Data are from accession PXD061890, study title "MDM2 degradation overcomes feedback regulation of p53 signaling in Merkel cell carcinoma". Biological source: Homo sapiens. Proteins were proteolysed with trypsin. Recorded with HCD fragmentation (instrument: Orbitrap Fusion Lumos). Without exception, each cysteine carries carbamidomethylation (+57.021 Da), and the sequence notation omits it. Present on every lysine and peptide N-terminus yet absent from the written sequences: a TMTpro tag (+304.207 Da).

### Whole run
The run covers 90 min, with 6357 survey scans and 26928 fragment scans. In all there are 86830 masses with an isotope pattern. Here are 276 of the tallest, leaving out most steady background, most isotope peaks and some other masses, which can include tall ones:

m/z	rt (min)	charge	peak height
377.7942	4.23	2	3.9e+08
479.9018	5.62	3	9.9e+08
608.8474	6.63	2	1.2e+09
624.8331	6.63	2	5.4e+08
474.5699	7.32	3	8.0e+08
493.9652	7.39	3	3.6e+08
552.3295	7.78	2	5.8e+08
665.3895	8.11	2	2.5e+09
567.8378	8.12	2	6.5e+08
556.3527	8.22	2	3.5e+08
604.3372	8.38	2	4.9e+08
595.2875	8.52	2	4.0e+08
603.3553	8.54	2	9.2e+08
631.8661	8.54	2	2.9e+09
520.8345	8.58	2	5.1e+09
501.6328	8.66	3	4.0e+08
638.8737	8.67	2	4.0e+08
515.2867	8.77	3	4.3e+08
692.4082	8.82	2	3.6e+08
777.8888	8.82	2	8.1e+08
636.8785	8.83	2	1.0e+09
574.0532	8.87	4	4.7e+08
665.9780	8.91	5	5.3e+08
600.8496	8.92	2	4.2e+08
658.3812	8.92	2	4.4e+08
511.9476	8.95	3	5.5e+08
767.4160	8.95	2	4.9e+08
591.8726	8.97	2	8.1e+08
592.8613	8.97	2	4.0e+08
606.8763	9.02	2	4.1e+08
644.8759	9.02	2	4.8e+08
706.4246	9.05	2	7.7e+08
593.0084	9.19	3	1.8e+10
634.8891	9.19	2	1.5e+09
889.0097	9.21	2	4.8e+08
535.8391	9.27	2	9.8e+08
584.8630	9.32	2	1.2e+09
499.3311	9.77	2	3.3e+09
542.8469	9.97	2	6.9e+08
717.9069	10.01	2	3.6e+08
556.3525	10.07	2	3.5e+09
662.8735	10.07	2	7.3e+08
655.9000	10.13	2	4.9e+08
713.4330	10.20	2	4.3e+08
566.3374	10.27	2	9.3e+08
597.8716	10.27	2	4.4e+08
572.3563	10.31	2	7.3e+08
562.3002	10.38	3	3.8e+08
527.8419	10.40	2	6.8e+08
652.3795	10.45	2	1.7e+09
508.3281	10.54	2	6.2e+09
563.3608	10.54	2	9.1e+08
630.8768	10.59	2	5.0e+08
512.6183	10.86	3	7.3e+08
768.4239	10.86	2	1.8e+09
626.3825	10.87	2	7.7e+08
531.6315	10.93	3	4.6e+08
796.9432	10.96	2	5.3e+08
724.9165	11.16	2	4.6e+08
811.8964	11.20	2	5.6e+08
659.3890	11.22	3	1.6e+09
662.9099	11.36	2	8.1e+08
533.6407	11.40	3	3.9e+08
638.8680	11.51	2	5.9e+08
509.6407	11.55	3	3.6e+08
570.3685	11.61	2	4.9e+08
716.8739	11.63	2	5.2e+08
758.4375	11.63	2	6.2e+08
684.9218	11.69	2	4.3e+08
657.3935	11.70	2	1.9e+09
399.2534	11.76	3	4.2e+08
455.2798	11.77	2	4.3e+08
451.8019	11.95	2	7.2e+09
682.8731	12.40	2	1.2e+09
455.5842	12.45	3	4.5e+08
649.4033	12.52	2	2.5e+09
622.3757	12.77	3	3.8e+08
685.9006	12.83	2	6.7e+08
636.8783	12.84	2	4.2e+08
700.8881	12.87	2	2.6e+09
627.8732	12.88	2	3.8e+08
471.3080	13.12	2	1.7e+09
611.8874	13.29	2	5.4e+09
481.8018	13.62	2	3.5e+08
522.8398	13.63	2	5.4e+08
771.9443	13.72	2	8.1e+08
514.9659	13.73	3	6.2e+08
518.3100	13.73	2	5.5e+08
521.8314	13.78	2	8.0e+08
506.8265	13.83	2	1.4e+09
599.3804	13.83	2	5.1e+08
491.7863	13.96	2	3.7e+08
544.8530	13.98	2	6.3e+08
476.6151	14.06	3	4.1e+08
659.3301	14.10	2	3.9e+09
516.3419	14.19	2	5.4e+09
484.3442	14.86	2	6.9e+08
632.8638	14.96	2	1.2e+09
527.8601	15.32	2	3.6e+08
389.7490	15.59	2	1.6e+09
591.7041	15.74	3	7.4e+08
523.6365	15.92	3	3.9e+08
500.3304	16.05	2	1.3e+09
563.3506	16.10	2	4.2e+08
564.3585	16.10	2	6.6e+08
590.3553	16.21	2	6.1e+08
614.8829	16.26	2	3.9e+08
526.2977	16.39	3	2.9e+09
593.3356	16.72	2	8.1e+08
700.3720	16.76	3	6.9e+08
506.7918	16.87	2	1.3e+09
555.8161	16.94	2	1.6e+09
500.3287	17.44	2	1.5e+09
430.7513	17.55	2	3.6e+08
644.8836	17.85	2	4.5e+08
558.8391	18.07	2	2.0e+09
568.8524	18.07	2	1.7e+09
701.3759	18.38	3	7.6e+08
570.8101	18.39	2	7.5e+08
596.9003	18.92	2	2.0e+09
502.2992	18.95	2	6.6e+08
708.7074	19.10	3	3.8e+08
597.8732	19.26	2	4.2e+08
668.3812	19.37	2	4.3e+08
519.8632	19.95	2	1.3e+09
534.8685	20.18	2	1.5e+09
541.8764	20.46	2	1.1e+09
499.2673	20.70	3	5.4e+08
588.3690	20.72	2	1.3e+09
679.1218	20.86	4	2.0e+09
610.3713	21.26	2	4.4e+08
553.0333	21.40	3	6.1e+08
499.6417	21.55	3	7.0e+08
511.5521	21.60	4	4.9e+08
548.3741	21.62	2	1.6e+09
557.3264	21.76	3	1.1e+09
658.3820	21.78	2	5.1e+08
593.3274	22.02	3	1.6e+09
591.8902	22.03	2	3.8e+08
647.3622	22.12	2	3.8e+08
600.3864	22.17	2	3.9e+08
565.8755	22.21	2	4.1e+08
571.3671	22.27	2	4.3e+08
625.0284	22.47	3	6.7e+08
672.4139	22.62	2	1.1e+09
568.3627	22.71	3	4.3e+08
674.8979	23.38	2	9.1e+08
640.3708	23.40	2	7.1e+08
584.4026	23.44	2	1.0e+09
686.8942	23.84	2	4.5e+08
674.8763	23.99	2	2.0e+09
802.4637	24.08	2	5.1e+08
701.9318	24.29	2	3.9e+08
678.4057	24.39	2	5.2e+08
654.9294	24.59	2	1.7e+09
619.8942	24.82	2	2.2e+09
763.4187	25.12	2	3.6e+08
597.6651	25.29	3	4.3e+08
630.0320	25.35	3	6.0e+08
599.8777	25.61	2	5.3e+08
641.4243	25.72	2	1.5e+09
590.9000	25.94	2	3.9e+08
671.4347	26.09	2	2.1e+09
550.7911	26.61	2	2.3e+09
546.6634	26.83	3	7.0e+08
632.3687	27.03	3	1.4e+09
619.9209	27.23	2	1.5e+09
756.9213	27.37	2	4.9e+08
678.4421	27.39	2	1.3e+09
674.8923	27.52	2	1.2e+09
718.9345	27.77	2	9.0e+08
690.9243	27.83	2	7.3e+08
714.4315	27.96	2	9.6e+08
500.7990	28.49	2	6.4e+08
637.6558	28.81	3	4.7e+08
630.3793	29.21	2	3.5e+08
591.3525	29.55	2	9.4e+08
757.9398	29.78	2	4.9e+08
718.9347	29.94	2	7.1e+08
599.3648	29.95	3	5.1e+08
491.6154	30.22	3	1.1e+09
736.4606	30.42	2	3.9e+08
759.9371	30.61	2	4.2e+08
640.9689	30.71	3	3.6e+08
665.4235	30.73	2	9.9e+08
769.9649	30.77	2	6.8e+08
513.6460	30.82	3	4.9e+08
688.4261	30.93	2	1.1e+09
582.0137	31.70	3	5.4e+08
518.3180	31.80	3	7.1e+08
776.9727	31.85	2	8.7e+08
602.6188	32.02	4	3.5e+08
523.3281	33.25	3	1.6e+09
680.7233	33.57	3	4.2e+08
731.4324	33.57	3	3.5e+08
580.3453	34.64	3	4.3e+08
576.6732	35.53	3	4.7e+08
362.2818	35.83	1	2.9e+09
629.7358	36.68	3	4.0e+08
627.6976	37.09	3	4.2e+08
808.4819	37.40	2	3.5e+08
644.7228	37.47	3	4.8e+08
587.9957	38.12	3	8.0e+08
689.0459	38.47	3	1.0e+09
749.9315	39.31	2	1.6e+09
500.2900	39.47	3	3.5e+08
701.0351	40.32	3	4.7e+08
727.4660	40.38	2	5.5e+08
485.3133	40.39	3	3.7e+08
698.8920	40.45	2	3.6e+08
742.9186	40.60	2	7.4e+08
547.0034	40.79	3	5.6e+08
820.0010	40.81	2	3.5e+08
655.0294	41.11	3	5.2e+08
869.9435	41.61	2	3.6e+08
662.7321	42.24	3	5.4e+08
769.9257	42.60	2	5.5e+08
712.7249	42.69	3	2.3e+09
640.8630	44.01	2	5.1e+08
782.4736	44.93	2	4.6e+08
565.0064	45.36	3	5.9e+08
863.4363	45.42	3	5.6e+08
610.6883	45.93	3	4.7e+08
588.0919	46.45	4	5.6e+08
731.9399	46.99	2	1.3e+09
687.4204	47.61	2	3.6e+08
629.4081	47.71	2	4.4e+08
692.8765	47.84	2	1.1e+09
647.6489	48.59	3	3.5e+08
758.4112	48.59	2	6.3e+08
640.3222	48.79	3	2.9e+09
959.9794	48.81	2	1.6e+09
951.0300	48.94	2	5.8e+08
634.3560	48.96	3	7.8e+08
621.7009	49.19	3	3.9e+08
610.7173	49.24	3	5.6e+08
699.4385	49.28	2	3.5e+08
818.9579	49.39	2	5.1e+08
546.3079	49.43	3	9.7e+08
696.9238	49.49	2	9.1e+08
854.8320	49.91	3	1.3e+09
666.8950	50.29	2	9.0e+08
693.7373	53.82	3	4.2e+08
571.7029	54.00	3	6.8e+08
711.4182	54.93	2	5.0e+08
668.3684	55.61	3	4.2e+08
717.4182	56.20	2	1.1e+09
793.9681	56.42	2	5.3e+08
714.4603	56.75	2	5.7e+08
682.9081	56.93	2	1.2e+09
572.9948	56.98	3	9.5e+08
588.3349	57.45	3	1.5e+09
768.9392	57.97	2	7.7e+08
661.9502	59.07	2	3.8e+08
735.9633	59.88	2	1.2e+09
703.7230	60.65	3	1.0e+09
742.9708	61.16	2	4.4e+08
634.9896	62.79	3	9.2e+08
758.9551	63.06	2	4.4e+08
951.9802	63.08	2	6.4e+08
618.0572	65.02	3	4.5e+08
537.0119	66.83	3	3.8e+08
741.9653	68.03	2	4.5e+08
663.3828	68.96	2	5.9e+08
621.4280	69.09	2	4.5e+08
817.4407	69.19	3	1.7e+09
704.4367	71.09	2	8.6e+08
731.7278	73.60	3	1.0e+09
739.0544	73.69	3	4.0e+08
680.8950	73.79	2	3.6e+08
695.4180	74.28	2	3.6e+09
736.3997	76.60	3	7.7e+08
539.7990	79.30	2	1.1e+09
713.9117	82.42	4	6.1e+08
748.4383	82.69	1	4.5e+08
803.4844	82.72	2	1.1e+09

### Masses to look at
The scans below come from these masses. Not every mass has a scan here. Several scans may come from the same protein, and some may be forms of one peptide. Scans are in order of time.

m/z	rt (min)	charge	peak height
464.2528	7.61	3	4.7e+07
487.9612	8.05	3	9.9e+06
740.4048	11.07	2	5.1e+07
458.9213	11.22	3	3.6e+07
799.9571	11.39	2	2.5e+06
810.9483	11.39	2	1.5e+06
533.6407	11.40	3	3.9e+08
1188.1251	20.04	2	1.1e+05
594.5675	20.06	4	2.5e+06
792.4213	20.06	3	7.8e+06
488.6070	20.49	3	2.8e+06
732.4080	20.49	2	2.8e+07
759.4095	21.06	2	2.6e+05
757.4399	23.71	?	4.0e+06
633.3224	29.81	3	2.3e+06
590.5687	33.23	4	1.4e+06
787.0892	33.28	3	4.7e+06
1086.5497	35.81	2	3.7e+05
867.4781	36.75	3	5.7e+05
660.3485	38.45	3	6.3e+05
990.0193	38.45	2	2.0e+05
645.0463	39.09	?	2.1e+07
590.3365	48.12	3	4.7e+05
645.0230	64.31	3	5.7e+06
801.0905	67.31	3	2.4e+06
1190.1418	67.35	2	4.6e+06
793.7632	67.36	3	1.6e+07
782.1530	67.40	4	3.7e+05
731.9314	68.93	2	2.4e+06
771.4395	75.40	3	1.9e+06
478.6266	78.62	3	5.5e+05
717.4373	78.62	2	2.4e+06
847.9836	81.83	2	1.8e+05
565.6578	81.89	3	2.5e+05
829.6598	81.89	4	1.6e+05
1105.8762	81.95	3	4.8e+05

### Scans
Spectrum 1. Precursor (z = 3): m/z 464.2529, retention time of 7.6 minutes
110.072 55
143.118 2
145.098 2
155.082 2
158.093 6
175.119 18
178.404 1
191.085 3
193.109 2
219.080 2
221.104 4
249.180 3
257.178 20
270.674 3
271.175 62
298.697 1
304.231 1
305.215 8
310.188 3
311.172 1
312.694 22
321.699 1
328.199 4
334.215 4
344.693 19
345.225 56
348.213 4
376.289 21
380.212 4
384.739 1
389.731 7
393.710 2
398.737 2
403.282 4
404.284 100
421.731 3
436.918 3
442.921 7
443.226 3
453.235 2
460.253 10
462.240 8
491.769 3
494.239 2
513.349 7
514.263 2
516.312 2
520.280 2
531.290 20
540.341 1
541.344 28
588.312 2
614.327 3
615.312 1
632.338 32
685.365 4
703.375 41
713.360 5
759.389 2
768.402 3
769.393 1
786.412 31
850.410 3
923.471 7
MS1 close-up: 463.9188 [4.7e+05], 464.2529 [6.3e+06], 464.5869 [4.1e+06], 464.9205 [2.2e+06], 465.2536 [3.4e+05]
Ions assigned: [(175.12, "y1 +R"), (345.23, "y3 +GL"), (460.25, "y4 +D"), (531.29, "y5 +A"), (632.34, "y6 +T"), (703.38, "y7 +A"), (850.41, "y8 +M[+15.9949]"), (494.24, "y9++ +H"), (404.28, "b1 +V"), (541.34, "b2 +H"), (271.18, "b2++"), (344.69, "b3++ +M[+15.9949]"), (380.21, "b4++ +A"), (158.09, "y1-NH3"), (328.20, "y3-NH3"), (443.23, "y4-NH3"), (514.26, "y5-NH3"), (614.33, "y6-H2O"), (615.31, "y6-NH3"), (685.37, "y7-H2O"), (786.41, "y8-CH4SO"), (923.47, "y9-CH4SO"), (462.24, "y9-CH4SO++"), (421.73, "b5-H2O++"), (376.29, "a1"), (513.35, "a2"), (442.92, "parent-CH4SO+++"), (191.09, "internal-M[+15.9949]A-CO"), (219.08, "internal-M[+15.9949]A"), (110.07, "imm(H)"), (305.22, "whole tag")]
ID: VHM[+15.9949]ATADGLR
ID confidence: 99%
Alternatives: nothing close

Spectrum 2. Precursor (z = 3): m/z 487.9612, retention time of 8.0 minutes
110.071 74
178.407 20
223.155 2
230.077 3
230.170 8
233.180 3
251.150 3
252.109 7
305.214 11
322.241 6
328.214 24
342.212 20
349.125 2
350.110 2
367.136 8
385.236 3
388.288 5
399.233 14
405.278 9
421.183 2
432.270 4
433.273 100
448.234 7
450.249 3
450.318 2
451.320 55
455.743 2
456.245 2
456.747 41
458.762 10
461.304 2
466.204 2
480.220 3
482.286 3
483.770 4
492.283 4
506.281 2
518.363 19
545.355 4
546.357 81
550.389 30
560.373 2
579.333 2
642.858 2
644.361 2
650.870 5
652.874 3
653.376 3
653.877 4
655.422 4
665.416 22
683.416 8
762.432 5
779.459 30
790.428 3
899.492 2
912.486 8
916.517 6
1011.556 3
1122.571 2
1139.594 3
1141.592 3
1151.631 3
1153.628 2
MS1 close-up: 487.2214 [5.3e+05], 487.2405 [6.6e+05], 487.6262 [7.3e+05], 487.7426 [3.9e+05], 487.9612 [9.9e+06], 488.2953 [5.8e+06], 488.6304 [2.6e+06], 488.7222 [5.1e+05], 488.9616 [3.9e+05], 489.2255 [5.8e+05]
Ions assigned: [(451.32, "y1 +K"), (550.39, "y2 +V"), (665.42, "y3 +D"), (779.46, "y4 +N"), (916.52, "y5 +H"), (458.76, "y5++"), (433.27, "b1 +Q"), (546.36, "b2 +I"), (683.42, "b3 +H"), (342.21, "b3++"), (399.23, "b4++ +N"), (912.49, "b5 +D"), (456.75, "b5++"), (1011.56, "b6 +V"), (506.28, "b6++"), (762.43, "y4-NH3"), (899.49, "y5-NH3"), (450.25, "y5-NH3++"), (448.23, "b5-NH3++"), (405.28, "a1"), (518.36, "a2"), (655.42, "a3"), (482.29, "parent-NH3+++"), (223.16, "internal-IH-CO"), (230.08, "internal-ND"), (251.15, "internal-IH"), (252.11, "internal-HN"), (367.14, "internal-HND"), (466.20, "internal-HNDV"), (480.22, "internal-IHND"), (110.07, "imm(H)"), (305.21, "whole tag")]
ID: QIHNDVK
ID confidence: 99%
Alternatives: nothing close

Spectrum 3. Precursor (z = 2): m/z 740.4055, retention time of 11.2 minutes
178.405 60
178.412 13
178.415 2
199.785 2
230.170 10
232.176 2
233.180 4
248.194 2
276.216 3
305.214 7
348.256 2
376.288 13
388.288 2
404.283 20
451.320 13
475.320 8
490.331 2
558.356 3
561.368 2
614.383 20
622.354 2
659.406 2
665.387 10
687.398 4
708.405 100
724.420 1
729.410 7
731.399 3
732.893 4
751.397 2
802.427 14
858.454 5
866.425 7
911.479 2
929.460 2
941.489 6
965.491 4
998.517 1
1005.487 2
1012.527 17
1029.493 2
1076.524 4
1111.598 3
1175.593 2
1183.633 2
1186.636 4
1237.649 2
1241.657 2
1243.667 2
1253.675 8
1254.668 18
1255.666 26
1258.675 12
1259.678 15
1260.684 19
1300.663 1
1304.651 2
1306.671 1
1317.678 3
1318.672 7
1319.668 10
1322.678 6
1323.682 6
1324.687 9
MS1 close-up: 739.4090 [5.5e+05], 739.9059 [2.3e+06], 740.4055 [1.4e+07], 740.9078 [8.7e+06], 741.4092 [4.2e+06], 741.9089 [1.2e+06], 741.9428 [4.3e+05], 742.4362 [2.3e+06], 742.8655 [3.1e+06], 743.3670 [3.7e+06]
Ions assigned: [(451.32, "y1 +K"), (614.38, "y2 +Y"), (729.41, "y3 +D"), (858.45, "y4 +E"), (1005.49, "y5 +M[+15.9949]"), (1076.52, "y6 +A"), (404.28, "b1 +V"), (475.32, "b2 +A"), (622.35, "b3 +M[+15.9949]"), (751.40, "b4 +E"), (866.43, "b5 +D"), (1029.49, "b6 +Y"), (941.49, "y5-CH4SO"), (1012.53, "y6-CH4SO"), (558.36, "b3-CH4SO"), (687.40, "b4-CH4SO"), (802.43, "b5-CH4SO"), (965.49, "b6-CH4SO"), (376.29, "a1"), (708.41, "parent-CH4SO++"), (731.40, "parent-H2O++"), (305.21, "whole tag")]
ID: VAM[+15.9949]EDYK
ID confidence: 99%
Alternatives: nothing close

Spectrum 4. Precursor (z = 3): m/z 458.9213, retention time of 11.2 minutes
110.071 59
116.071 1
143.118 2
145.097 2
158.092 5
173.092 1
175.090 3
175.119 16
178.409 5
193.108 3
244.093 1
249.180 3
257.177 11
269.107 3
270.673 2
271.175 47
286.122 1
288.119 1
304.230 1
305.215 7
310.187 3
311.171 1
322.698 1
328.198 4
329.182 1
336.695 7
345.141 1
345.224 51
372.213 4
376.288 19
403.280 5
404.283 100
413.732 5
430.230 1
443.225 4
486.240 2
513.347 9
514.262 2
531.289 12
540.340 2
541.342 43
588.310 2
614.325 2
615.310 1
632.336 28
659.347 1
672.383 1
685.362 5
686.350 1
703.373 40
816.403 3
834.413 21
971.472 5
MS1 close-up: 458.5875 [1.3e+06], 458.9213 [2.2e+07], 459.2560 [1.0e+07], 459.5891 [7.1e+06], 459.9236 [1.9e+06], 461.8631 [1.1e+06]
Compared with scan 1, the neutral mass is about 15.99 Da lighter. Recurring here: that scan's b1, b2, b2++, y1, y3, y5, y6 and y7. Moved by the same mass, divided by the ion's charge: scan 1's b3++ to 336.70, b4++ to 372.21, y8 to 834.41, y9++ to 486.24.
Ions assigned: [(175.12, "y1 +R"), (345.22, "y3 +GL"), (531.29, "y5 +AD"), (632.34, "y6 +T"), (703.37, "y7 +A"), (834.41, "y8 +M"), (971.47, "y9 +H"), (486.24, "y9++"), (404.28, "b1 +V"), (541.34, "b2 +H"), (271.18, "b2++"), (672.38, "b3 +M"), (336.70, "b3++"), (372.21, "b4++ +A"), (158.09, "y1-NH3"), (328.20, "y3-NH3"), (443.23, "y4-NH3"), (514.26, "y5-NH3"), (614.33, "y6-H2O"), (615.31, "y6-NH3"), (685.36, "y7-H2O"), (686.35, "y7-NH3"), (816.40, "y8-H2O"), (413.73, "b5-H2O++"), (376.29, "a1"), (513.35, "a2"), (145.10, "internal-AT-CO"), (173.09, "internal-AT"), (244.09, "internal-ADG"), (269.11, "internal-HM"), (288.12, "internal-TAD"), (345.14, "internal-TADG"), (110.07, "imm(H)"), (305.22, "whole tag")]
ID: VHMATADGLR
ID confidence: 99%
Alternatives: nothing close

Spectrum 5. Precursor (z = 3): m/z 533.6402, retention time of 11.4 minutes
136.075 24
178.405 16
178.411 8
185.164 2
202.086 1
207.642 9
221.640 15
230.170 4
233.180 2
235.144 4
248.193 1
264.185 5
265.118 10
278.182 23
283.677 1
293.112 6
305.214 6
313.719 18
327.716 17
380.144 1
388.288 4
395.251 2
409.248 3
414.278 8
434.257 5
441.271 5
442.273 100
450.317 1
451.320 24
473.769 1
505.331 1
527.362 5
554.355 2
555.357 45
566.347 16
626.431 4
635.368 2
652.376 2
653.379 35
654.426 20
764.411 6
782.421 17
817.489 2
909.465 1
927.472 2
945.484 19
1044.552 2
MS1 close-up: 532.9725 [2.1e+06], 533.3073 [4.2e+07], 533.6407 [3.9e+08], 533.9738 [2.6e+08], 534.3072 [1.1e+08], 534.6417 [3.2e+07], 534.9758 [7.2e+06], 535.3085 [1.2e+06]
Ions assigned: [(451.32, "y1 +K"), (566.35, "y2 +D"), (283.68, "y2++"), (653.38, "y3 +S"), (782.42, "y4 +E"), (945.48, "y5 +Y"), (1044.55, "y6 +V"), (442.27, "b1 +H"), (221.64, "b1++"), (555.36, "b2 +L"), (278.18, "b2++"), (654.43, "b3 +V"), (327.72, "b3++"), (817.49, "b4 +Y"), (409.25, "b4++"), (473.77, "b5++ +E"), (635.37, "y3-H2O"), (764.41, "y4-H2O"), (927.47, "y5-H2O"), (414.28, "a1"), (527.36, "a2"), (626.43, "a3"), (265.12, "internal-YE-CO"), (293.11, "internal-YE"), (380.14, "internal-YES"), (136.08, "imm(Y)"), (305.21, "whole tag")]
ID: HLVYESDK
ID confidence: 99%
Alternatives: nothing close

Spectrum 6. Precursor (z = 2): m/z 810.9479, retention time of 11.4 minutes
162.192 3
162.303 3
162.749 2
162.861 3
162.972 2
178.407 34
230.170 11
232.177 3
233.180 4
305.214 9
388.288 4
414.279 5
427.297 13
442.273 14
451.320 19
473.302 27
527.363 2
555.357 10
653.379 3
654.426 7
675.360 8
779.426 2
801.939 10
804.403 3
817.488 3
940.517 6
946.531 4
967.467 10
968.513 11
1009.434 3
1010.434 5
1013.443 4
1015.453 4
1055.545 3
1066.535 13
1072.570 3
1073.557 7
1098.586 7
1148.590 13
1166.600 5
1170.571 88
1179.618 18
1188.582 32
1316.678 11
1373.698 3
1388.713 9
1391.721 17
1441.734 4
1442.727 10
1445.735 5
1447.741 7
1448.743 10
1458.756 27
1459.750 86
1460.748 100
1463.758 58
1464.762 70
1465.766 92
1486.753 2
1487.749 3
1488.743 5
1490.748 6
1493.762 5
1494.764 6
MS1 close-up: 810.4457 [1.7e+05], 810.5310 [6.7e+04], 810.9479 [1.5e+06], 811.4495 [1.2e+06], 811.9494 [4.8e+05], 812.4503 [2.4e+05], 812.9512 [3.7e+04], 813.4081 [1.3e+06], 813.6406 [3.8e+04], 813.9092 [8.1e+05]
Compared with scan 5, the neutral mass is about 21.98 Da heavier. The peaks in common include scan 5's b1, b2, b3, b4 and y1. Moved by the same mass: that scan's y3 to 675.36, y4 to 804.40, y5 to 967.47, y6 to 1066.54.
Ions assigned: [(451.32, "y1 +K"), (675.36, "y3 +SD[+21.9819]"), (804.40, "y4 +E"), (967.47, "y5 +Y"), (1066.54, "y6 +V"), (1179.62, "y7 +L"), (442.27, "b1 +H"), (555.36, "b2 +L"), (654.43, "b3 +V"), (817.49, "b4 +Y"), (946.53, "b5 +E"), (1170.57, "b7 +SD[+21.9819]"), (414.28, "a1"), (527.36, "a2"), (801.94, "parent-H2O++"), (305.21, "whole tag")]
ID: HLVYESDK with a sodium ion in place of a proton (+21.982 Da) (unlocalised)
ID confidence: 90%
Alternatives: nothing close

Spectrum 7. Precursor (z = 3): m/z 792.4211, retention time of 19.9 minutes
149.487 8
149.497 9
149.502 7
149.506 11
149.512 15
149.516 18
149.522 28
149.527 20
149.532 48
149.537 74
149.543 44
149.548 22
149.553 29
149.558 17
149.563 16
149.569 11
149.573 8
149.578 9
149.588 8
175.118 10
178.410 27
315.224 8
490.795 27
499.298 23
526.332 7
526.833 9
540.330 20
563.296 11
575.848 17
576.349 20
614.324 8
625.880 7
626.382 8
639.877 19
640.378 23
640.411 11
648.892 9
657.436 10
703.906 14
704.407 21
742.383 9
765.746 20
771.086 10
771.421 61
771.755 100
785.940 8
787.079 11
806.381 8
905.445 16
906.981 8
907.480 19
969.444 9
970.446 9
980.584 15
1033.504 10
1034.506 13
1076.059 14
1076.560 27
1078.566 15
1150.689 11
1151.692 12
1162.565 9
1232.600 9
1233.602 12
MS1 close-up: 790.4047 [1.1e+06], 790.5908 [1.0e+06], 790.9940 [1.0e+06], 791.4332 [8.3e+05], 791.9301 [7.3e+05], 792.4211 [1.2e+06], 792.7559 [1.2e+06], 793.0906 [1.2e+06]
Ions assigned: [(175.12, "y1 +R"), (563.30, "y4 +IM[+15.9949]Q"), (806.38, "y6 +QD"), (969.44, "y7 +Y"), (657.44, "b3 +RPV"), (980.58, "b6 +PPE"), (490.80, "b6++"), (540.33, "b7++ +V"), (1150.69, "b8 +A"), (575.85, "b8++"), (639.88, "b9++ +Q"), (703.91, "b10++ +Q"), (906.98, "b13++ +YQD"), (499.30, "y4-CH4SO"), (614.32, "y5-CH4SO"), (742.38, "y6-CH4SO"), (905.45, "y7-CH4SO"), (1033.50, "y8-CH4SO"), (1232.60, "y10-CH4SO"), (640.41, "b3-NH3"), (771.09, "parent-CH4SO+++"), (576.35, "b8++ 13C"), (640.38, "b9++ 13C"), (704.41, "b10++ 13C"), (970.45, "y7 13C"), (1034.51, "y8-CH4SO 13C"), (1151.69, "b8 13C"), (1233.60, "y10-CH4SO 13C")]
ID: RPVPPEVAQQYQDIM[+15.9949]QR
ID confidence: 99%
Alternatives: nothing close

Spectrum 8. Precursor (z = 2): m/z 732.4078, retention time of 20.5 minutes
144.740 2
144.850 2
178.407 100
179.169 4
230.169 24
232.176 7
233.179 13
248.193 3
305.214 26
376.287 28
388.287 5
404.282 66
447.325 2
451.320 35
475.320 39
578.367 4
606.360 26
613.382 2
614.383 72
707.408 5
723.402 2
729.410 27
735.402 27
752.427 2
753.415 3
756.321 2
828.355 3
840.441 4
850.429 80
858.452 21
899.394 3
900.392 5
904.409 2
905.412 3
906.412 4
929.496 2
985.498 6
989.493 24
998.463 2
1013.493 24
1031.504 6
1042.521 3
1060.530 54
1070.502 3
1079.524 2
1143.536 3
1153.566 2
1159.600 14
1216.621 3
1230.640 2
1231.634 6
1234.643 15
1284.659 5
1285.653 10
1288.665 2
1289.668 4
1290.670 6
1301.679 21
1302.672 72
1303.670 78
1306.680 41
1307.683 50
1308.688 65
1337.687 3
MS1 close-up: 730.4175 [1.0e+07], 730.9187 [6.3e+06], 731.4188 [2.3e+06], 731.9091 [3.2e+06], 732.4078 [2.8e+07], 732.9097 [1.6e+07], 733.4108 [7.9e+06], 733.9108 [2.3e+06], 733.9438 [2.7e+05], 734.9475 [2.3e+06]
Compared with scan 3, this peptide measures about 16.00 Da lighter. Recurring here: scan 3's b1, b2, y1, y2, y3 and y4. Moved by the same mass: scan 3's b3 to 606.36, b4 to 735.40, b5 to 850.43, b6 to 1013.49, y5 to 989.49.
Ions assigned: [(451.32, "y1 +K"), (614.38, "y2 +Y"), (729.41, "y3 +D"), (858.45, "y4 +E"), (989.49, "y5 +M"), (1060.53, "y6 +A"), (404.28, "b1 +V"), (475.32, "b2 +A"), (606.36, "b3 +M"), (735.40, "b4 +E"), (850.43, "b5 +D"), (1013.49, "b6 +Y"), (840.44, "y4-H2O"), (1042.52, "y6-H2O"), (376.29, "a1"), (447.33, "a2"), (578.37, "a3"), (707.41, "a4"), (985.50, "a6"), (723.40, "parent-H2O++"), (305.21, "whole tag")]
ID: VAMEDYK
ID confidence: 99%
Alternatives: nothing close

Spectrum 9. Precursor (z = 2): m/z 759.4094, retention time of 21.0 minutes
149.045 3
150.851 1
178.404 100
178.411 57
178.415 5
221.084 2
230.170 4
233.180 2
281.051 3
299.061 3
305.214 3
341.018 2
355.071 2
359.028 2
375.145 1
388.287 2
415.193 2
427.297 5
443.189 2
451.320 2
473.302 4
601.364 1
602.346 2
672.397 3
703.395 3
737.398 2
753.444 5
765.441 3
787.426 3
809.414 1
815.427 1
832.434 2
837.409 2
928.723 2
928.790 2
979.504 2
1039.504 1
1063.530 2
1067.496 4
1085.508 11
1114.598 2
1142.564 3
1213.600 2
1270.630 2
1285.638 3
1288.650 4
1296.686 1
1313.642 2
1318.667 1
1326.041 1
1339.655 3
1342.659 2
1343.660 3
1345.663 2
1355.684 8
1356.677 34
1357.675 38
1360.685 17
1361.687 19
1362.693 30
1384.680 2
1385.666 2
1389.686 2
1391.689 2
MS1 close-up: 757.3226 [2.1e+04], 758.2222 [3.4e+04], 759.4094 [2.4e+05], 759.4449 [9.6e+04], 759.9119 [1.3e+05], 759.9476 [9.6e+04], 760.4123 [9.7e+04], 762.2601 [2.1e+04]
Ions assigned: [(451.32, "y1 +K"), (602.35, "y2 +E[+21.9819]"), (703.40, "y3 +T"), (832.43, "y4 +E"), (979.50, "y5 +F"), (1142.56, "y6 +Y"), (815.43, "b4"), (1067.50, "b6 +TE[+21.9819]"), (1039.50, "a6"), (305.21, "whole tag")]
ID: AYFETEK plus a sodium ion in place of a proton (+21.982 Da), site not determined
ID confidence: 40%
Alternatives: nothing close

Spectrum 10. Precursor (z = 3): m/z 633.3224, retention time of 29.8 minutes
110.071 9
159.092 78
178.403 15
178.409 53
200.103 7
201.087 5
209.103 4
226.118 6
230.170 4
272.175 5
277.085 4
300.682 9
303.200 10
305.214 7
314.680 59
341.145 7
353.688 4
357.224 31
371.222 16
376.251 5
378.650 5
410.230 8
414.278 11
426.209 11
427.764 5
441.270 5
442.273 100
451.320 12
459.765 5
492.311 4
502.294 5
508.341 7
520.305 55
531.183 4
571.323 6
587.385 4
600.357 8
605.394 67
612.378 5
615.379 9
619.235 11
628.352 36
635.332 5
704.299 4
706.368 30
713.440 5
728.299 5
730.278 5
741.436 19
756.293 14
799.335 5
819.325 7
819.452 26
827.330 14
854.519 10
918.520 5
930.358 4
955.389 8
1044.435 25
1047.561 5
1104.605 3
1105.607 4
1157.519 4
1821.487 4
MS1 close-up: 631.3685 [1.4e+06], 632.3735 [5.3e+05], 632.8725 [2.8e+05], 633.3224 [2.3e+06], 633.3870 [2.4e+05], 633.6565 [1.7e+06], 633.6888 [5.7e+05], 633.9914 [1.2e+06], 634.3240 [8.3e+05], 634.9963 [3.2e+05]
Ions assigned: [(426.21, "y4"), (704.30, "y6 +YD"), (819.33, "y7 +D"), (1044.44, "y9 +PQ"), (1157.52, "y10 +L"), (442.27, "b1 +H"), (628.35, "b2 +W"), (314.68, "b2++"), (741.44, "b3 +I"), (371.22, "b3++"), (854.52, "b4 +L"), (427.76, "b4++"), (200.10, "y2-H2O"), (201.09, "y2-NH3"), (930.36, "y8-NH3"), (414.28, "a1"), (600.36, "a2"), (713.44, "a3"), (209.10, "internal-HA"), (226.12, "internal-PQ"), (341.15, "internal-PQD"), (531.18, "internal-DYDH"), (619.24, "internal-PQDYD"), (756.29, "internal-PQDYDH"), (110.07, "imm(H)"), (159.09, "imm(W)"), (305.21, "whole tag")]
ID: HWILPQDYDHAQA
ID confidence: 99%
Alternatives: nothing close

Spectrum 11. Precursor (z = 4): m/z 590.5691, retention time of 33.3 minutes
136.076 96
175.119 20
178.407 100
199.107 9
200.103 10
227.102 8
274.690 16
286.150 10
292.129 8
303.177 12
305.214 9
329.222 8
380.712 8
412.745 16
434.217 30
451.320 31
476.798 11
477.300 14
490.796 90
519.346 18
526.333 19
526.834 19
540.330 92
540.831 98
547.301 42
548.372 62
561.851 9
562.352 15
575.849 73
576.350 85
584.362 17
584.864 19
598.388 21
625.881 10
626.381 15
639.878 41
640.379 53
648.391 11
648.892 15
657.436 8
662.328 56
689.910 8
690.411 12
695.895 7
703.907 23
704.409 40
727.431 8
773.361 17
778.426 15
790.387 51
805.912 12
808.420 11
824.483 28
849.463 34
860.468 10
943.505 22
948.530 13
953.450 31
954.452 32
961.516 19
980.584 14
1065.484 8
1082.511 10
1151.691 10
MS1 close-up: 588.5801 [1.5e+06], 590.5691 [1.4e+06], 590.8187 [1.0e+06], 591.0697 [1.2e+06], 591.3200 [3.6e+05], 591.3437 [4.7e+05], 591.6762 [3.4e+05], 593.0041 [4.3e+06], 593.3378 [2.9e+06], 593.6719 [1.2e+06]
Relative to scan 7, this peptide measures about 15.99 Da lighter. The peaks in common include that scan's b3, b6, b6++, b7++, b8++, b9++, b10++ and y1. Shifted by that mass: scan 7's y4 to 547.30, y6 to 790.39, y7 to 953.45.
Ions assigned: [(175.12, "y1 +R"), (303.18, "y2 +Q"), (434.22, "y3 +M"), (547.30, "y4 +I"), (662.33, "y5 +D"), (790.39, "y6 +Q"), (953.45, "y7 +Y"), (657.44, "b3 +RPV"), (329.22, "b3++"), (980.58, "b6 +PPE"), (490.80, "b6++"), (540.33, "b7++ +V"), (575.85, "b8++ +A"), (639.88, "b9++ +Q"), (703.91, "b10++ +Q"), (849.46, "b12++ +YQ"), (286.15, "y2-NH3"), (773.36, "y6-NH3"), (199.11, "internal-PE-CO"), (200.10, "internal-AQ"), (227.10, "internal-PE"), (292.13, "internal-QY"), (136.08, "imm(Y)"), (305.21, "whole tag"), (540.83, "b7++ 13C"), (576.35, "b8++ 13C"), (640.38, "b9++ 13C"), (954.45, "y7 13C")]
ID: RPVPPEVAQQYQDIMQR
ID confidence: 99%
Alternatives: nothing close

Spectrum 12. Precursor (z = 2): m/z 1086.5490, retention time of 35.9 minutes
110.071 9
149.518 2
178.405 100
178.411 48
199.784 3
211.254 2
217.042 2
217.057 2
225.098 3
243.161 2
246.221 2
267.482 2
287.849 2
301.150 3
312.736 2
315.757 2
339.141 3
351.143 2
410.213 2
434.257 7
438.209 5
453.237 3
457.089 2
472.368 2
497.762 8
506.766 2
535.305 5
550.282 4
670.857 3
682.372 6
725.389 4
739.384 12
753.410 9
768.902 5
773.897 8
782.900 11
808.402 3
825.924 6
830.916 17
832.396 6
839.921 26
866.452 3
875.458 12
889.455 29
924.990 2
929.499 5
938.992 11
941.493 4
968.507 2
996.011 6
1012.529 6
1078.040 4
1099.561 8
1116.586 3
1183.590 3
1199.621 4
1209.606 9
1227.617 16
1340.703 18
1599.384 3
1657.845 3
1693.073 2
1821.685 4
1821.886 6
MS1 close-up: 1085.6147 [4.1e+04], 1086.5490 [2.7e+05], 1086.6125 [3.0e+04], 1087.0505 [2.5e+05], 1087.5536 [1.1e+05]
Ions assigned: [(832.40, "y7"), (434.26, "b1 +E"), (535.31, "b2 +T"), (682.37, "b3 +F"), (753.41, "b4 +A"), (941.49, "b6 +ST"), (1012.53, "b7 +A"), (1099.56, "b8 +S"), (1227.62, "b9 +Q"), (1340.70, "b10 +L"), (739.38, "b11++ +H"), (782.90, "b12++ +S"), (839.92, "b13++ +N"), (889.46, "b14++ +V"), (938.99, "b15++ +V"), (996.01, "b16++ +N"), (1209.61, "b9-H2O"), (773.90, "b12-H2O++"), (830.92, "b13-H2O++"), (1199.62, "a9"), (1078.04, "parent-NH3++"), (225.10, "internal-HS"), (301.15, "internal-SNV"), (339.14, "internal-HSN"), (438.21, "internal-HSNV"), (110.07, "imm(H)")]
ID: ETFASTASQLHSNVVNY
ID confidence: 99%
Alternatives: nothing close

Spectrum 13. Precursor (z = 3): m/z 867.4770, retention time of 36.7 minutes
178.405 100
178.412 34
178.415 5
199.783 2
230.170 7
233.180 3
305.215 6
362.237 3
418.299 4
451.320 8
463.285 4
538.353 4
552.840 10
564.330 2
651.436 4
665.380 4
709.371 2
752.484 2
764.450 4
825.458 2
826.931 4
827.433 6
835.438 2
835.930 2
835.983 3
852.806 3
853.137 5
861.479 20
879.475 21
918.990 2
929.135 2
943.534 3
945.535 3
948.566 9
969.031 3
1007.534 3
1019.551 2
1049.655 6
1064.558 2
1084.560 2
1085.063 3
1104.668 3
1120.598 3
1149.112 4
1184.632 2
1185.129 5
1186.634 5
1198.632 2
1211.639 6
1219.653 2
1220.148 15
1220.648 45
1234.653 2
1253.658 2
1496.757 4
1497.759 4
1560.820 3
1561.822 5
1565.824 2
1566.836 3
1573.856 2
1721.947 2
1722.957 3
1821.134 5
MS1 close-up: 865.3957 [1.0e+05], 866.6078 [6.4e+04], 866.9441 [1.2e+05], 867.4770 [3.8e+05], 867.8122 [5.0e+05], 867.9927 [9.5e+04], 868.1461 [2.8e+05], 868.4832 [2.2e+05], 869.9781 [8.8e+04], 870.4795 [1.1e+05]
Ions assigned: [(451.32, "y1 +K"), (538.35, "y2 +S"), (651.44, "y3 +L"), (948.57, "y6 +PAE"), (1104.67, "y7 +R"), (552.84, "y7++"), (1721.95, "y14"), (861.48, "y14++"), (918.99, "y15++ +D"), (362.24, "b1 +G"), (463.29, "b2 +T"), (564.33, "b3 +T"), (665.38, "b4 +T"), (764.45, "b5 +V"), (879.48, "b6 +D"), (1007.53, "b8 +GA"), (1064.56, "b9 +G"), (1496.76, "b13"), (826.93, "b14++ +R"), (305.22, "whole tag"), (827.43, "b14++ 13C"), (1497.76, "b13 13C"), (1722.96, "y14 13C")]
ID: GTTTVDGAGFGIDRPAELSK
ID confidence: 99%
Alternatives: nothing close

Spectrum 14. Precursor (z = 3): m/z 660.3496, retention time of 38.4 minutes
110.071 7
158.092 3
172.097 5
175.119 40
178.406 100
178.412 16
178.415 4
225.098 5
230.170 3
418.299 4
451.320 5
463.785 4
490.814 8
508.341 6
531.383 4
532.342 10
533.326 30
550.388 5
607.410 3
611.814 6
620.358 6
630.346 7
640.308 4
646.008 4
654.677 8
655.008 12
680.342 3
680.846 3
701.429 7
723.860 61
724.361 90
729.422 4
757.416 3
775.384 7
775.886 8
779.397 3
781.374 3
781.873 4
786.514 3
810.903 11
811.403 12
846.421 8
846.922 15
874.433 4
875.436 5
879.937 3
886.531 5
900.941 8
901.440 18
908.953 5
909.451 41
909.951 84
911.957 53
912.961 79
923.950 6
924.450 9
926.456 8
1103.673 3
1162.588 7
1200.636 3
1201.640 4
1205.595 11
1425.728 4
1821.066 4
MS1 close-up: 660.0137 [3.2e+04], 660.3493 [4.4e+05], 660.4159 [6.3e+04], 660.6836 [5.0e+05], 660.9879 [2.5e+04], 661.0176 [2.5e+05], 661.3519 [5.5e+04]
Ions assigned: [(175.12, "y1 +R"), (701.43, "y7"), (611.81, "y11++"), (680.34, "y12++ +H"), (723.86, "y13++ +S"), (781.37, "y14++ +D"), (418.30, "b1 +L"), (533.33, "b2 +D"), (620.36, "b3 +S"), (757.42, "b4 +H"), (775.38, "b11++"), (810.90, "b12++ +A"), (846.42, "b13++ +A"), (158.09, "y1-NH3"), (1205.60, "y11-NH3"), (729.42, "a4"), (654.68, "parent-NH3+++"), (110.07, "imm(H)"), (655.01, "parent-NH3+++ 13C"), (680.85, "y12++ 13C"), (724.36, "y13++ 13C"), (775.89, "b11++ 13C"), (781.87, "y14++ 13C"), (811.40, "b12++ 13C"), (846.92, "b13++ 13C")]
ID: LDSHPCLEVTAAALR, carrying a sodium ion in place of a proton (+21.982 Da) at an undetermined site
ID confidence: 90%
Alternatives: nothing close

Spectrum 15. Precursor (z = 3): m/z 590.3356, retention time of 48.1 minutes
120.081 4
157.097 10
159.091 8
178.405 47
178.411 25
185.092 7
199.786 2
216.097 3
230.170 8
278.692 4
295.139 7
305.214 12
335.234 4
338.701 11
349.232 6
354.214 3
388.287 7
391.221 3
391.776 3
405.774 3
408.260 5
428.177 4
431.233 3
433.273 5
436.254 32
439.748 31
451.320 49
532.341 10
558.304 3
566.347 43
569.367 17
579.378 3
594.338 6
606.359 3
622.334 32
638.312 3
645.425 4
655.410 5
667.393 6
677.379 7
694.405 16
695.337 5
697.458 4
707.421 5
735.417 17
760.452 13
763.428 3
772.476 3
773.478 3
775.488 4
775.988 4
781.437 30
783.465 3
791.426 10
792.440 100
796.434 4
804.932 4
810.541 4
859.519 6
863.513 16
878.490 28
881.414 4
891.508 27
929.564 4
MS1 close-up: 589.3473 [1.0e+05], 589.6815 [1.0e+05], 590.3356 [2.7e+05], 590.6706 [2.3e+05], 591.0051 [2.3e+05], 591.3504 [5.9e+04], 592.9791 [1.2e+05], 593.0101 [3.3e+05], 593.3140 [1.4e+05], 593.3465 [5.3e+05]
Ions assigned: [(451.32, "y1 +K"), (566.35, "y2 +D"), (694.41, "y3 +Q"), (781.44, "y4 +S"), (391.22, "y4++"), (878.49, "y5 +P"), (439.75, "y5++"), (436.25, "b1 +M"), (622.33, "b2 +W"), (735.42, "b3 +L"), (792.44, "b4 +G"), (891.51, "b5 +V"), (677.38, "y3-NH3"), (338.70, "y3-H2O++"), (763.43, "y4-H2O"), (431.23, "y5-NH3++"), (408.26, "a1"), (594.34, "a2"), (707.42, "a3"), (863.51, "a5"), (157.10, "internal-GV"), (185.09, "internal-PS"), (216.10, "internal-SQ"), (428.18, "internal-PSQD"), (159.09, "imm(W)"), (305.21, "whole tag")]
ID: MWLGVPSQDK
ID confidence: 99%
Alternatives: nothing close

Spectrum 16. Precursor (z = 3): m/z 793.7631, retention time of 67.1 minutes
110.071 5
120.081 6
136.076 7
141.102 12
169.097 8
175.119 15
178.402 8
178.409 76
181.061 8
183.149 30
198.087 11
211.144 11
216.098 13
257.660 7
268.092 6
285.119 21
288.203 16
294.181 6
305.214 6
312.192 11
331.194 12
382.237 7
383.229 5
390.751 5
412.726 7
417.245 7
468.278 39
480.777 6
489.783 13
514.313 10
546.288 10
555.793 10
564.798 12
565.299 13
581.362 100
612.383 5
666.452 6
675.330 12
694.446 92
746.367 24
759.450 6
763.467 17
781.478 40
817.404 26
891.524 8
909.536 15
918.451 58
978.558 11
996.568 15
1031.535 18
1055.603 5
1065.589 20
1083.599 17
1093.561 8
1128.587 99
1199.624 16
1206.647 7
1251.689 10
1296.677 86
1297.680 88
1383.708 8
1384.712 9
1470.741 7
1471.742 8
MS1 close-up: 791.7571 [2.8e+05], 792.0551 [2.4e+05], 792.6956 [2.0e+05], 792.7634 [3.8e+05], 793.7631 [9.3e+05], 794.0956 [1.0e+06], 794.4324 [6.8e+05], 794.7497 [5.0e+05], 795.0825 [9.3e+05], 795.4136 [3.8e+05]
Ions assigned: [(175.12, "y1 +R"), (288.20, "y2 +L"), (417.25, "y3 +E"), (546.29, "y4 +E"), (675.33, "y5 +E"), (746.37, "y6 +A"), (817.40, "y7 +A"), (918.45, "y8 +T"), (1031.54, "y9 +L"), (1128.59, "y10 +P"), (564.80, "y10++"), (1199.62, "y11 +A"), (1296.68, "y12 +P"), (1383.71, "y13 +S"), (1470.74, "y14 +S"), (468.28, "b1 +Y"), (581.36, "b2 +L"), (694.45, "b3 +L"), (781.48, "b4 +S"), (909.54, "b5 +Q"), (996.57, "b6 +S"), (1083.60, "b7 +S"), (1251.69, "b9 +PA"), (555.79, "y10-H2O++"), (763.47, "b4-H2O"), (891.52, "b5-H2O"), (978.56, "b6-H2O"), (1065.59, "b7-H2O"), (666.45, "a3"), (1055.60, "a7"), (141.10, "internal-PA-CO"), (169.10, "internal-PA"), (183.15, "internal-PL-CO"), (198.09, "internal-SQ-H2O"), (211.14, "internal-PL"), (216.10, "internal-SQ"), (294.18, "internal-PLT-H2O"), (312.19, "internal-PLT"), (383.23, "internal-APLT"), (136.08, "imm(Y)"), (305.21, "whole tag"), (565.30, "y10++ 13C"), (1297.68, "y12 13C"), (1384.71, "y13 13C"), (1471.74, "y14 13C")]
ID: YLLSQSSPAPLTAAEEELR
ID confidence: 99%
Alternatives: nothing close

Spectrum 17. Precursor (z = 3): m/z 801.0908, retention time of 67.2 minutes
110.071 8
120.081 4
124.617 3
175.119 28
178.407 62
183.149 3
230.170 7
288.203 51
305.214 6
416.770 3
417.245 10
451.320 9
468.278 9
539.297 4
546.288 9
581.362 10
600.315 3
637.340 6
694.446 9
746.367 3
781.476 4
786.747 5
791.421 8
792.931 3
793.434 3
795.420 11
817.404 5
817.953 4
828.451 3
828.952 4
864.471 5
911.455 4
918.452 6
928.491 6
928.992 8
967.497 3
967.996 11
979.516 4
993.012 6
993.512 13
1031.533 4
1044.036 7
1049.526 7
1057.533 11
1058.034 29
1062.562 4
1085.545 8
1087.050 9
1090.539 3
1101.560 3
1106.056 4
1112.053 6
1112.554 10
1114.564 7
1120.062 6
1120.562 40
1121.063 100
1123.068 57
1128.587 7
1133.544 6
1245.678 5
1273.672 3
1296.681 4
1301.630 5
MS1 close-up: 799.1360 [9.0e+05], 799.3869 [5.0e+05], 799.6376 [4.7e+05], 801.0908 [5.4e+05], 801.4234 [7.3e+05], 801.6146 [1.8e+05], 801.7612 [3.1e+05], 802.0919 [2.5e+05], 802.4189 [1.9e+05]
Ions assigned: none made
ID: not identified

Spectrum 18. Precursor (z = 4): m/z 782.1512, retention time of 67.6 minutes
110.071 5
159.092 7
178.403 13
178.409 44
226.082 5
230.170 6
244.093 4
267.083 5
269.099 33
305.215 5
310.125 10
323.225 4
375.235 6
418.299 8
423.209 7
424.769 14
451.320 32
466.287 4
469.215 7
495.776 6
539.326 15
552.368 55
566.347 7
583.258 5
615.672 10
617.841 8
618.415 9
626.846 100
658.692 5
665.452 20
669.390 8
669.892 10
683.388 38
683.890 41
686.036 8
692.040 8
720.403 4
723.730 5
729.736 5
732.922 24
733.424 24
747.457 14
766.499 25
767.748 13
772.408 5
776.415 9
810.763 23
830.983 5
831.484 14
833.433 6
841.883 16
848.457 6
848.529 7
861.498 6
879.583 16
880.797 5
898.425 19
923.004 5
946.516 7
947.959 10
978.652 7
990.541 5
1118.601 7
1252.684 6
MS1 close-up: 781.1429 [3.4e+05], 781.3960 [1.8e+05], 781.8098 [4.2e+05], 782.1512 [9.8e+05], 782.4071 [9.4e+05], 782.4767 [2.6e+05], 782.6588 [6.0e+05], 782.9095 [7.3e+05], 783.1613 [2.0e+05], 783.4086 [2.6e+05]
Ions assigned: [(451.32, "y1 +K"), (566.35, "y2 +D"), (841.88, "y12++"), (898.43, "y13++ +I"), (947.96, "y14++ +V"), (418.30, "b1 +I"), (618.42, "b3 +SI"), (747.46, "b4 +E"), (861.50, "b5 +N"), (990.54, "b6 +E"), (1118.60, "b7 +Q"), (159.09, "imm(W)"), (305.22, "whole tag")]
ID: ISIENEQLVIGSYSQPSDSWDK with a sodium ion in place of a proton (+21.982 Da) (unlocalised)
ID confidence: 90%
Alternatives: nothing close

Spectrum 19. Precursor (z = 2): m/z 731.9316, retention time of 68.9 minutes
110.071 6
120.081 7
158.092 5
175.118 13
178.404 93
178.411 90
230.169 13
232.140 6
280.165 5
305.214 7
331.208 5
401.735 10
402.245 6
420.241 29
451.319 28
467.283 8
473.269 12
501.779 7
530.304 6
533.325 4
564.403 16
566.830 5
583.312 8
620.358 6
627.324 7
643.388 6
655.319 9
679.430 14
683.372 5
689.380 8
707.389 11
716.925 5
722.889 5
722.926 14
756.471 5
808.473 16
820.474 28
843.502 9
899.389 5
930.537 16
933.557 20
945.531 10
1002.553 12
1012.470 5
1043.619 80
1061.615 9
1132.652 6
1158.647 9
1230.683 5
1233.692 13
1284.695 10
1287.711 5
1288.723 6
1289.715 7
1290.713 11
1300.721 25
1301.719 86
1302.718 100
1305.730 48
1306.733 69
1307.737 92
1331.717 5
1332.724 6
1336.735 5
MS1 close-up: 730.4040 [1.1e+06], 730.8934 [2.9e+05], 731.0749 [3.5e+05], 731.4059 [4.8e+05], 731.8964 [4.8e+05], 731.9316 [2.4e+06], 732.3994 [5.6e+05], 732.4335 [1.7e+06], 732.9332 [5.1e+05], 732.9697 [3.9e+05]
Ions assigned: [(175.12, "y1 +R"), (232.14, "y2 +G"), (331.21, "y3 +V"), (402.25, "y4 +A"), (530.30, "y5 +Q"), (643.39, "y6 +L"), (756.47, "y7 +L"), (843.50, "y8 +S"), (930.54, "y9 +S"), (1043.62, "y10 +L"), (420.24, "b1 +D"), (533.33, "b2 +L"), (620.36, "b3 +S"), (707.39, "b4 +S"), (820.47, "b5 +L"), (933.56, "b6 +L"), (1061.62, "b7 +Q"), (1132.65, "b8 +A"), (158.09, "y1-NH3"), (689.38, "b4-H2O"), (722.93, "parent-H2O++"), (305.21, "whole tag")]
ID: DLSSLLQAVGR
ID confidence: 99%
Alternatives: nothing close

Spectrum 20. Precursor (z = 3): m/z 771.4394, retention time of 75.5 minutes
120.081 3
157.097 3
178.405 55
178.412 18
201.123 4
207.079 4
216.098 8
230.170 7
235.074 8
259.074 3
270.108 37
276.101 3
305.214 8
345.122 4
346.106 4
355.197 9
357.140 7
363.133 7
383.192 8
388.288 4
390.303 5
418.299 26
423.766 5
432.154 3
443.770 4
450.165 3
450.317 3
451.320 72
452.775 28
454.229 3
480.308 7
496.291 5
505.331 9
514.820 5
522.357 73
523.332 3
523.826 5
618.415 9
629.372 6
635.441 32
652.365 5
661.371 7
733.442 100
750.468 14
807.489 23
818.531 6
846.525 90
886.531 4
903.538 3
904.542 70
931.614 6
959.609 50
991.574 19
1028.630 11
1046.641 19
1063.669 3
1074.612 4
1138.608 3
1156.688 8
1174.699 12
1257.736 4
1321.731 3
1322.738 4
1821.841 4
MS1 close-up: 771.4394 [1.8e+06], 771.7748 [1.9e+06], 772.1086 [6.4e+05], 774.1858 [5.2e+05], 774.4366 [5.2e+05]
Ions assigned: [(451.32, "y1 +K"), (522.36, "y2 +A"), (635.44, "y3 +L"), (750.47, "y4 +D"), (807.49, "y5 +G"), (904.54, "y6 +P"), (452.78, "y6++"), (991.57, "y7 +S"), (496.29, "y7++"), (1138.61, "y8 +M[+15.9949]"), (418.30, "b1 +L"), (505.33, "b2 +S"), (618.42, "b3 +L"), (733.44, "b4 +D"), (846.53, "b5 +L"), (959.61, "b6 +L"), (1046.64, "b7 +S"), (1174.70, "b8 +Q"), (1321.73, "b9 +M[+15.9949]"), (886.53, "y6-H2O"), (443.77, "y6-H2O++"), (1074.61, "y8-CH4SO"), (1028.63, "b7-H2O"), (1156.69, "b8-H2O"), (1257.74, "b9-CH4SO"), (390.30, "a1"), (818.53, "a5"), (931.61, "a6"), (201.12, "internal-SL"), (207.08, "internal-M[+15.9949]S-CO"), (216.10, "internal-SQ"), (235.07, "internal-M[+15.9949]S"), (270.11, "internal-PGD"), (276.10, "internal-QM[+15.9949]"), (345.12, "internal-SQM[+15.9949]-H2O"), (357.14, "internal-SPGD"), (363.13, "internal-SQM[+15.9949]"), (383.19, "internal-PGDL"), (450.17, "internal-SQM[+15.9949]S"), (454.23, "internal-PGDLA"), (305.21, "whole tag"), (1322.74, "b9 13C")]
ID: LSLDLLSQM[+15.9949]SPGDLAK
ID confidence: 99%
Alternatives: nothing close

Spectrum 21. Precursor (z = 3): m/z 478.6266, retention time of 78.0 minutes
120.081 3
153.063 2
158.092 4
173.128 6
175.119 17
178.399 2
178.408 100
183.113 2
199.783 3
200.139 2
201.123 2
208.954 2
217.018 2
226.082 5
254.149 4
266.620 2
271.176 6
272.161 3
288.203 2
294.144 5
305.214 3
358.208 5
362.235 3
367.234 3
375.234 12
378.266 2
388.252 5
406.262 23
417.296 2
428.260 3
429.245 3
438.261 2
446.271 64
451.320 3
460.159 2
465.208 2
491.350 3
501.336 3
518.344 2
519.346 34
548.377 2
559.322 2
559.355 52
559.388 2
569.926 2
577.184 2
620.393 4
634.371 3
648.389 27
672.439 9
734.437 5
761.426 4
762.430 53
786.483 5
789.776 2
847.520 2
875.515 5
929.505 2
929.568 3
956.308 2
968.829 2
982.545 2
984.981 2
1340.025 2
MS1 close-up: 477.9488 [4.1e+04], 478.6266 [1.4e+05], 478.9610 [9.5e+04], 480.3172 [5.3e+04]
Ions assigned: [(175.12, "y1 +R"), (288.20, "y2 +I"), (375.23, "y3 +S"), (446.27, "y4 +A"), (559.36, "y5 +L"), (672.44, "y6 +L"), (786.48, "y7 +N"), (406.26, "b1 +T"), (519.35, "b2 +L"), (648.39, "b3 +E"), (762.43, "b4 +N"), (875.52, "b5 +L"), (158.09, "y1-NH3"), (271.18, "y2-NH3"), (358.21, "y3-NH3"), (428.26, "y4-H2O"), (429.25, "y4-NH3"), (501.34, "b2-H2O"), (378.27, "a1"), (491.35, "a2"), (620.39, "a3"), (734.44, "a4"), (847.52, "a5"), (173.13, "internal-SI-CO"), (183.11, "internal-SI-H2O"), (201.12, "internal-SI"), (254.15, "internal-LAS-H2O"), (272.16, "internal-LAS"), (305.21, "whole tag")]
ID: TLENLLASIR
ID confidence: 99%
Alternatives: nothing close

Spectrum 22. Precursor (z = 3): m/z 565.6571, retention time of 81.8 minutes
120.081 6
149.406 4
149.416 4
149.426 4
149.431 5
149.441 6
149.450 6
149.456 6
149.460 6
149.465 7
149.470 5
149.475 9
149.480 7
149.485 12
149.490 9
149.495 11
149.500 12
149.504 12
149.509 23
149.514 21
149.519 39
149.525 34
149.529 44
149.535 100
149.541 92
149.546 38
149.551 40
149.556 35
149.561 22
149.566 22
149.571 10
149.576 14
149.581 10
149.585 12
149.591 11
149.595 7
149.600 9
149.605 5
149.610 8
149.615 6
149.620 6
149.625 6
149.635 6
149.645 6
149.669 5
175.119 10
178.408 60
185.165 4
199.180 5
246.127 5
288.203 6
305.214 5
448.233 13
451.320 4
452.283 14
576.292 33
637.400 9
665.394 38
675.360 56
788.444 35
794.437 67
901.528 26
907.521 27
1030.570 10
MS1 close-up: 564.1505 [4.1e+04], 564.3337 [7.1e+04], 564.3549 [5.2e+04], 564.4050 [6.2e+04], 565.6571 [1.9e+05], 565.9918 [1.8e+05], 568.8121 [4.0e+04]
Ions assigned: [(175.12, "y1 +R"), (288.20, "y2 +I"), (448.23, "y3 +C"), (576.29, "y4 +Q"), (675.36, "y5 +V"), (788.44, "y6 +I"), (901.53, "y7 +L"), (1030.57, "y8 +E"), (452.28, "b1 +F"), (665.39, "b3 +NV"), (794.44, "b4 +E"), (907.52, "b5 +L"), (637.40, "a3"), (120.08, "imm(F)"), (305.21, "whole tag")]
ID: FNVELIVQCIR
ID confidence: 99%
Alternatives: nothing close

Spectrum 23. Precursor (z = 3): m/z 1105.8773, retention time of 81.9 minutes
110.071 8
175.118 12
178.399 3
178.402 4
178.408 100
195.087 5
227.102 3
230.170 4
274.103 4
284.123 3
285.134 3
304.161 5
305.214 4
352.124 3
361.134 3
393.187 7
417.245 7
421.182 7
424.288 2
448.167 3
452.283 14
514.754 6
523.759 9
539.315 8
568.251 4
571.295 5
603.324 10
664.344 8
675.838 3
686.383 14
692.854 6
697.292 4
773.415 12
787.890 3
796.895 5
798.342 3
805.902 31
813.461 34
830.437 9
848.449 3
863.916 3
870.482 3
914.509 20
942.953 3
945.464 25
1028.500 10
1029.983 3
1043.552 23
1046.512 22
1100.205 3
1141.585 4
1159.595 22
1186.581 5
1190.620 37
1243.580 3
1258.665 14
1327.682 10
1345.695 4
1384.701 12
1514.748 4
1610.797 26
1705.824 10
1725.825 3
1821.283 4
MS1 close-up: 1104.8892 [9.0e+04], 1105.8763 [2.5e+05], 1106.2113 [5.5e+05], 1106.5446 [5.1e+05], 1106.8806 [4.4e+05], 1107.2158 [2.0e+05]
Ions assigned: [(175.12, "y1 +R"), (304.16, "y2 +E"), (417.25, "y3 +I"), (603.32, "y4 +W"), (813.46, "y6 +PI"), (914.51, "y7 +T"), (1043.55, "y8 +E"), (1190.62, "y9 +F"), (1327.68, "y10 +H"), (664.34, "y10++"), (1384.70, "y11 +G"), (692.85, "y11++"), (1610.80, "y13 +PE"), (805.90, "y13++"), (1725.83, "y14 +D"), (452.28, "b1 +F"), (539.32, "b2 +S"), (686.38, "b3 +F"), (773.42, "b4 +S"), (830.44, "b5 +G"), (945.46, "b6 +N[+0.9840]"), (1046.51, "b7 +T"), (1159.60, "b8 +L"), (1258.67, "b9 +V"), (1345.70, "b10 +S"), (1705.82, "b14"), (796.90, "y13-H2O++"), (1028.50, "b7-H2O"), (1141.59, "b8-H2O"), (424.29, "a1"), (1100.21, "parent-NH3+++"), (195.09, "internal-GH"), (227.10, "internal-PE"), (274.10, "internal-GN[+0.9840]T"), (284.12, "internal-ADP"), (285.13, "internal-HF"), (361.13, "internal-SGN[+0.9840]T"), (421.18, "internal-PEGH"), (568.25, "internal-PEGHF"), (697.29, "internal-PEGHFE"), (110.07, "imm(H)"), (305.21, "whole tag")]
ID: FSFSGN[+0.9840]TLVSSSADPEGHFETPIWIER
ID confidence: 99%
Alternatives: nothing close

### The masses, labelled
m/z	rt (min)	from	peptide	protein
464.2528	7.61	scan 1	VHM[+15.9949]ATADGLR	GANAB
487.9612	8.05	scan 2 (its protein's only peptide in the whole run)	QIHNDVK	COG6 (rests on one peptide)
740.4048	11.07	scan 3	VAM[+15.9949]EDYK	SUGP1
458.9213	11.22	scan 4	VHMATADGLR	GANAB
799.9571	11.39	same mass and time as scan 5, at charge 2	HLVYESDK	RCN1
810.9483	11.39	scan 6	HLVYESDK and a sodium ion in place of a proton (+21.982 Da), position not fixed by the fragments	RCN1
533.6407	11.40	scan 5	HLVYESDK	RCN1
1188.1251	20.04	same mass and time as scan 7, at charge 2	RPVPPEVAQQYQDIM[+15.9949]QR	CC2D1A
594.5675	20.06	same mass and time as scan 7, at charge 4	RPVPPEVAQQYQDIM[+15.9949]QR	CC2D1A
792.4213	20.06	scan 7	RPVPPEVAQQYQDIM[+15.9949]QR	CC2D1A
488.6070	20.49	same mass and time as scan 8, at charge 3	VAMEDYK	SUGP1
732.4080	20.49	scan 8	VAMEDYK	SUGP1
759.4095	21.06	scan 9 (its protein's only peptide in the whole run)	AYFETEK, carrying a sodium ion in place of a proton (+21.982 Da) at an undetermined site (only a guess)	GSPT1, if the peptide is right (rests on one peptide)
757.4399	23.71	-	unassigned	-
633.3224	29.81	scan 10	HWILPQDYDHAQA	RCN1
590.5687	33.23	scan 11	RPVPPEVAQQYQDIMQR	CC2D1A
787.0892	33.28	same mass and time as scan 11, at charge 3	RPVPPEVAQQYQDIMQR	CC2D1A
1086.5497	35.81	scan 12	ETFASTASQLHSNVVNY	RNPEP
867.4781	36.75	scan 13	GTTTVDGAGFGIDRPAELSK	SUGP1
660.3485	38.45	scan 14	LDSHPCLEVTAAALR plus a sodium ion in place of a proton (+21.982 Da), site not determined	RNPEP
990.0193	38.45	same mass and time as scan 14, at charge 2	LDSHPCLEVTAAALR with a sodium ion in place of a proton (+21.982 Da); the site is not settled	RNPEP
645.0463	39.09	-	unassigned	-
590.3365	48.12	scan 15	MWLGVPSQDK	XPO6
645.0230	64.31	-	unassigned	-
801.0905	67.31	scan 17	unassigned	-
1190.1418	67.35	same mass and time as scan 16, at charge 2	YLLSQSSPAPLTAAEEELR	TWF1
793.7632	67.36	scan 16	YLLSQSSPAPLTAAEEELR	TWF1
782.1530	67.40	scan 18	ISIENEQLVIGSYSQPSDSWDK with a sodium ion in place of a proton (+21.982 Da) (unlocalised)	TWF1
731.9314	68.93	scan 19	DLSSLLQAVGR	XPO6
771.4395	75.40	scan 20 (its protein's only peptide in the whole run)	LSLDLLSQM[+15.9949]SPGDLAK	LRSAM1 (rests on one peptide)
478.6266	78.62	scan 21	TLENLLASIR	CC2D1A
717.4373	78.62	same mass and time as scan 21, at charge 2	TLENLLASIR	CC2D1A
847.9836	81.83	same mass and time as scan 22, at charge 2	FNVELIVQCIR	HEATR1
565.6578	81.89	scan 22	FNVELIVQCIR	HEATR1
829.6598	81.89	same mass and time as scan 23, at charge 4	FSFSGN[+0.9840]TLVSSSADPEGHFETPIWIER	GANAB
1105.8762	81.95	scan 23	FSFSGN[+0.9840]TLVSSSADPEGHFETPIWIER	GANAB

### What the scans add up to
- Scans 1, 4 and 23: 2 peptides of Neutral alpha-glucosidase AB (GANAB, Q14697). These scans cover residues 579-588 and 865-891 of its 944 residues.
- Scans 3, 8 and 13: 2 peptides of SURP and G-patch domain-containing protein 1 (SUGP1, Q8IWZ8). These scans cover residues 209-215 and 595-614 of its 645 residues.
- Scans 5, 6 and 10: 2 peptides of Reticulocalbin-1 (RCN1, Q15293). These scans cover residues 271-283 and 287-294 of its 331 residues.
- Scans 7, 11 and 21: 2 peptides of Coiled-coil and C2 domain-containing protein 1A (CC2D1A, Q6P1N0). These scans cover residues 172-181 and 870-886 of its 951 residues.
- Scans 12 and 14: 2 peptides of Aminopeptidase B (RNPEP, Q9H4A4). These scans cover residues 80-94 and 624-640 of its 650 residues.
- Scans 15 and 19: 2 peptides of Exportin-6 (XPO6, Q96QU8). These scans cover residues 75-84 and 556-566 of its 1125 residues.
- Scans 16 and 18: 2 peptides of Twinfilin-1 (TWF1, Q12792). These scans cover residues 30-51 and 137-155 of its 350 residues.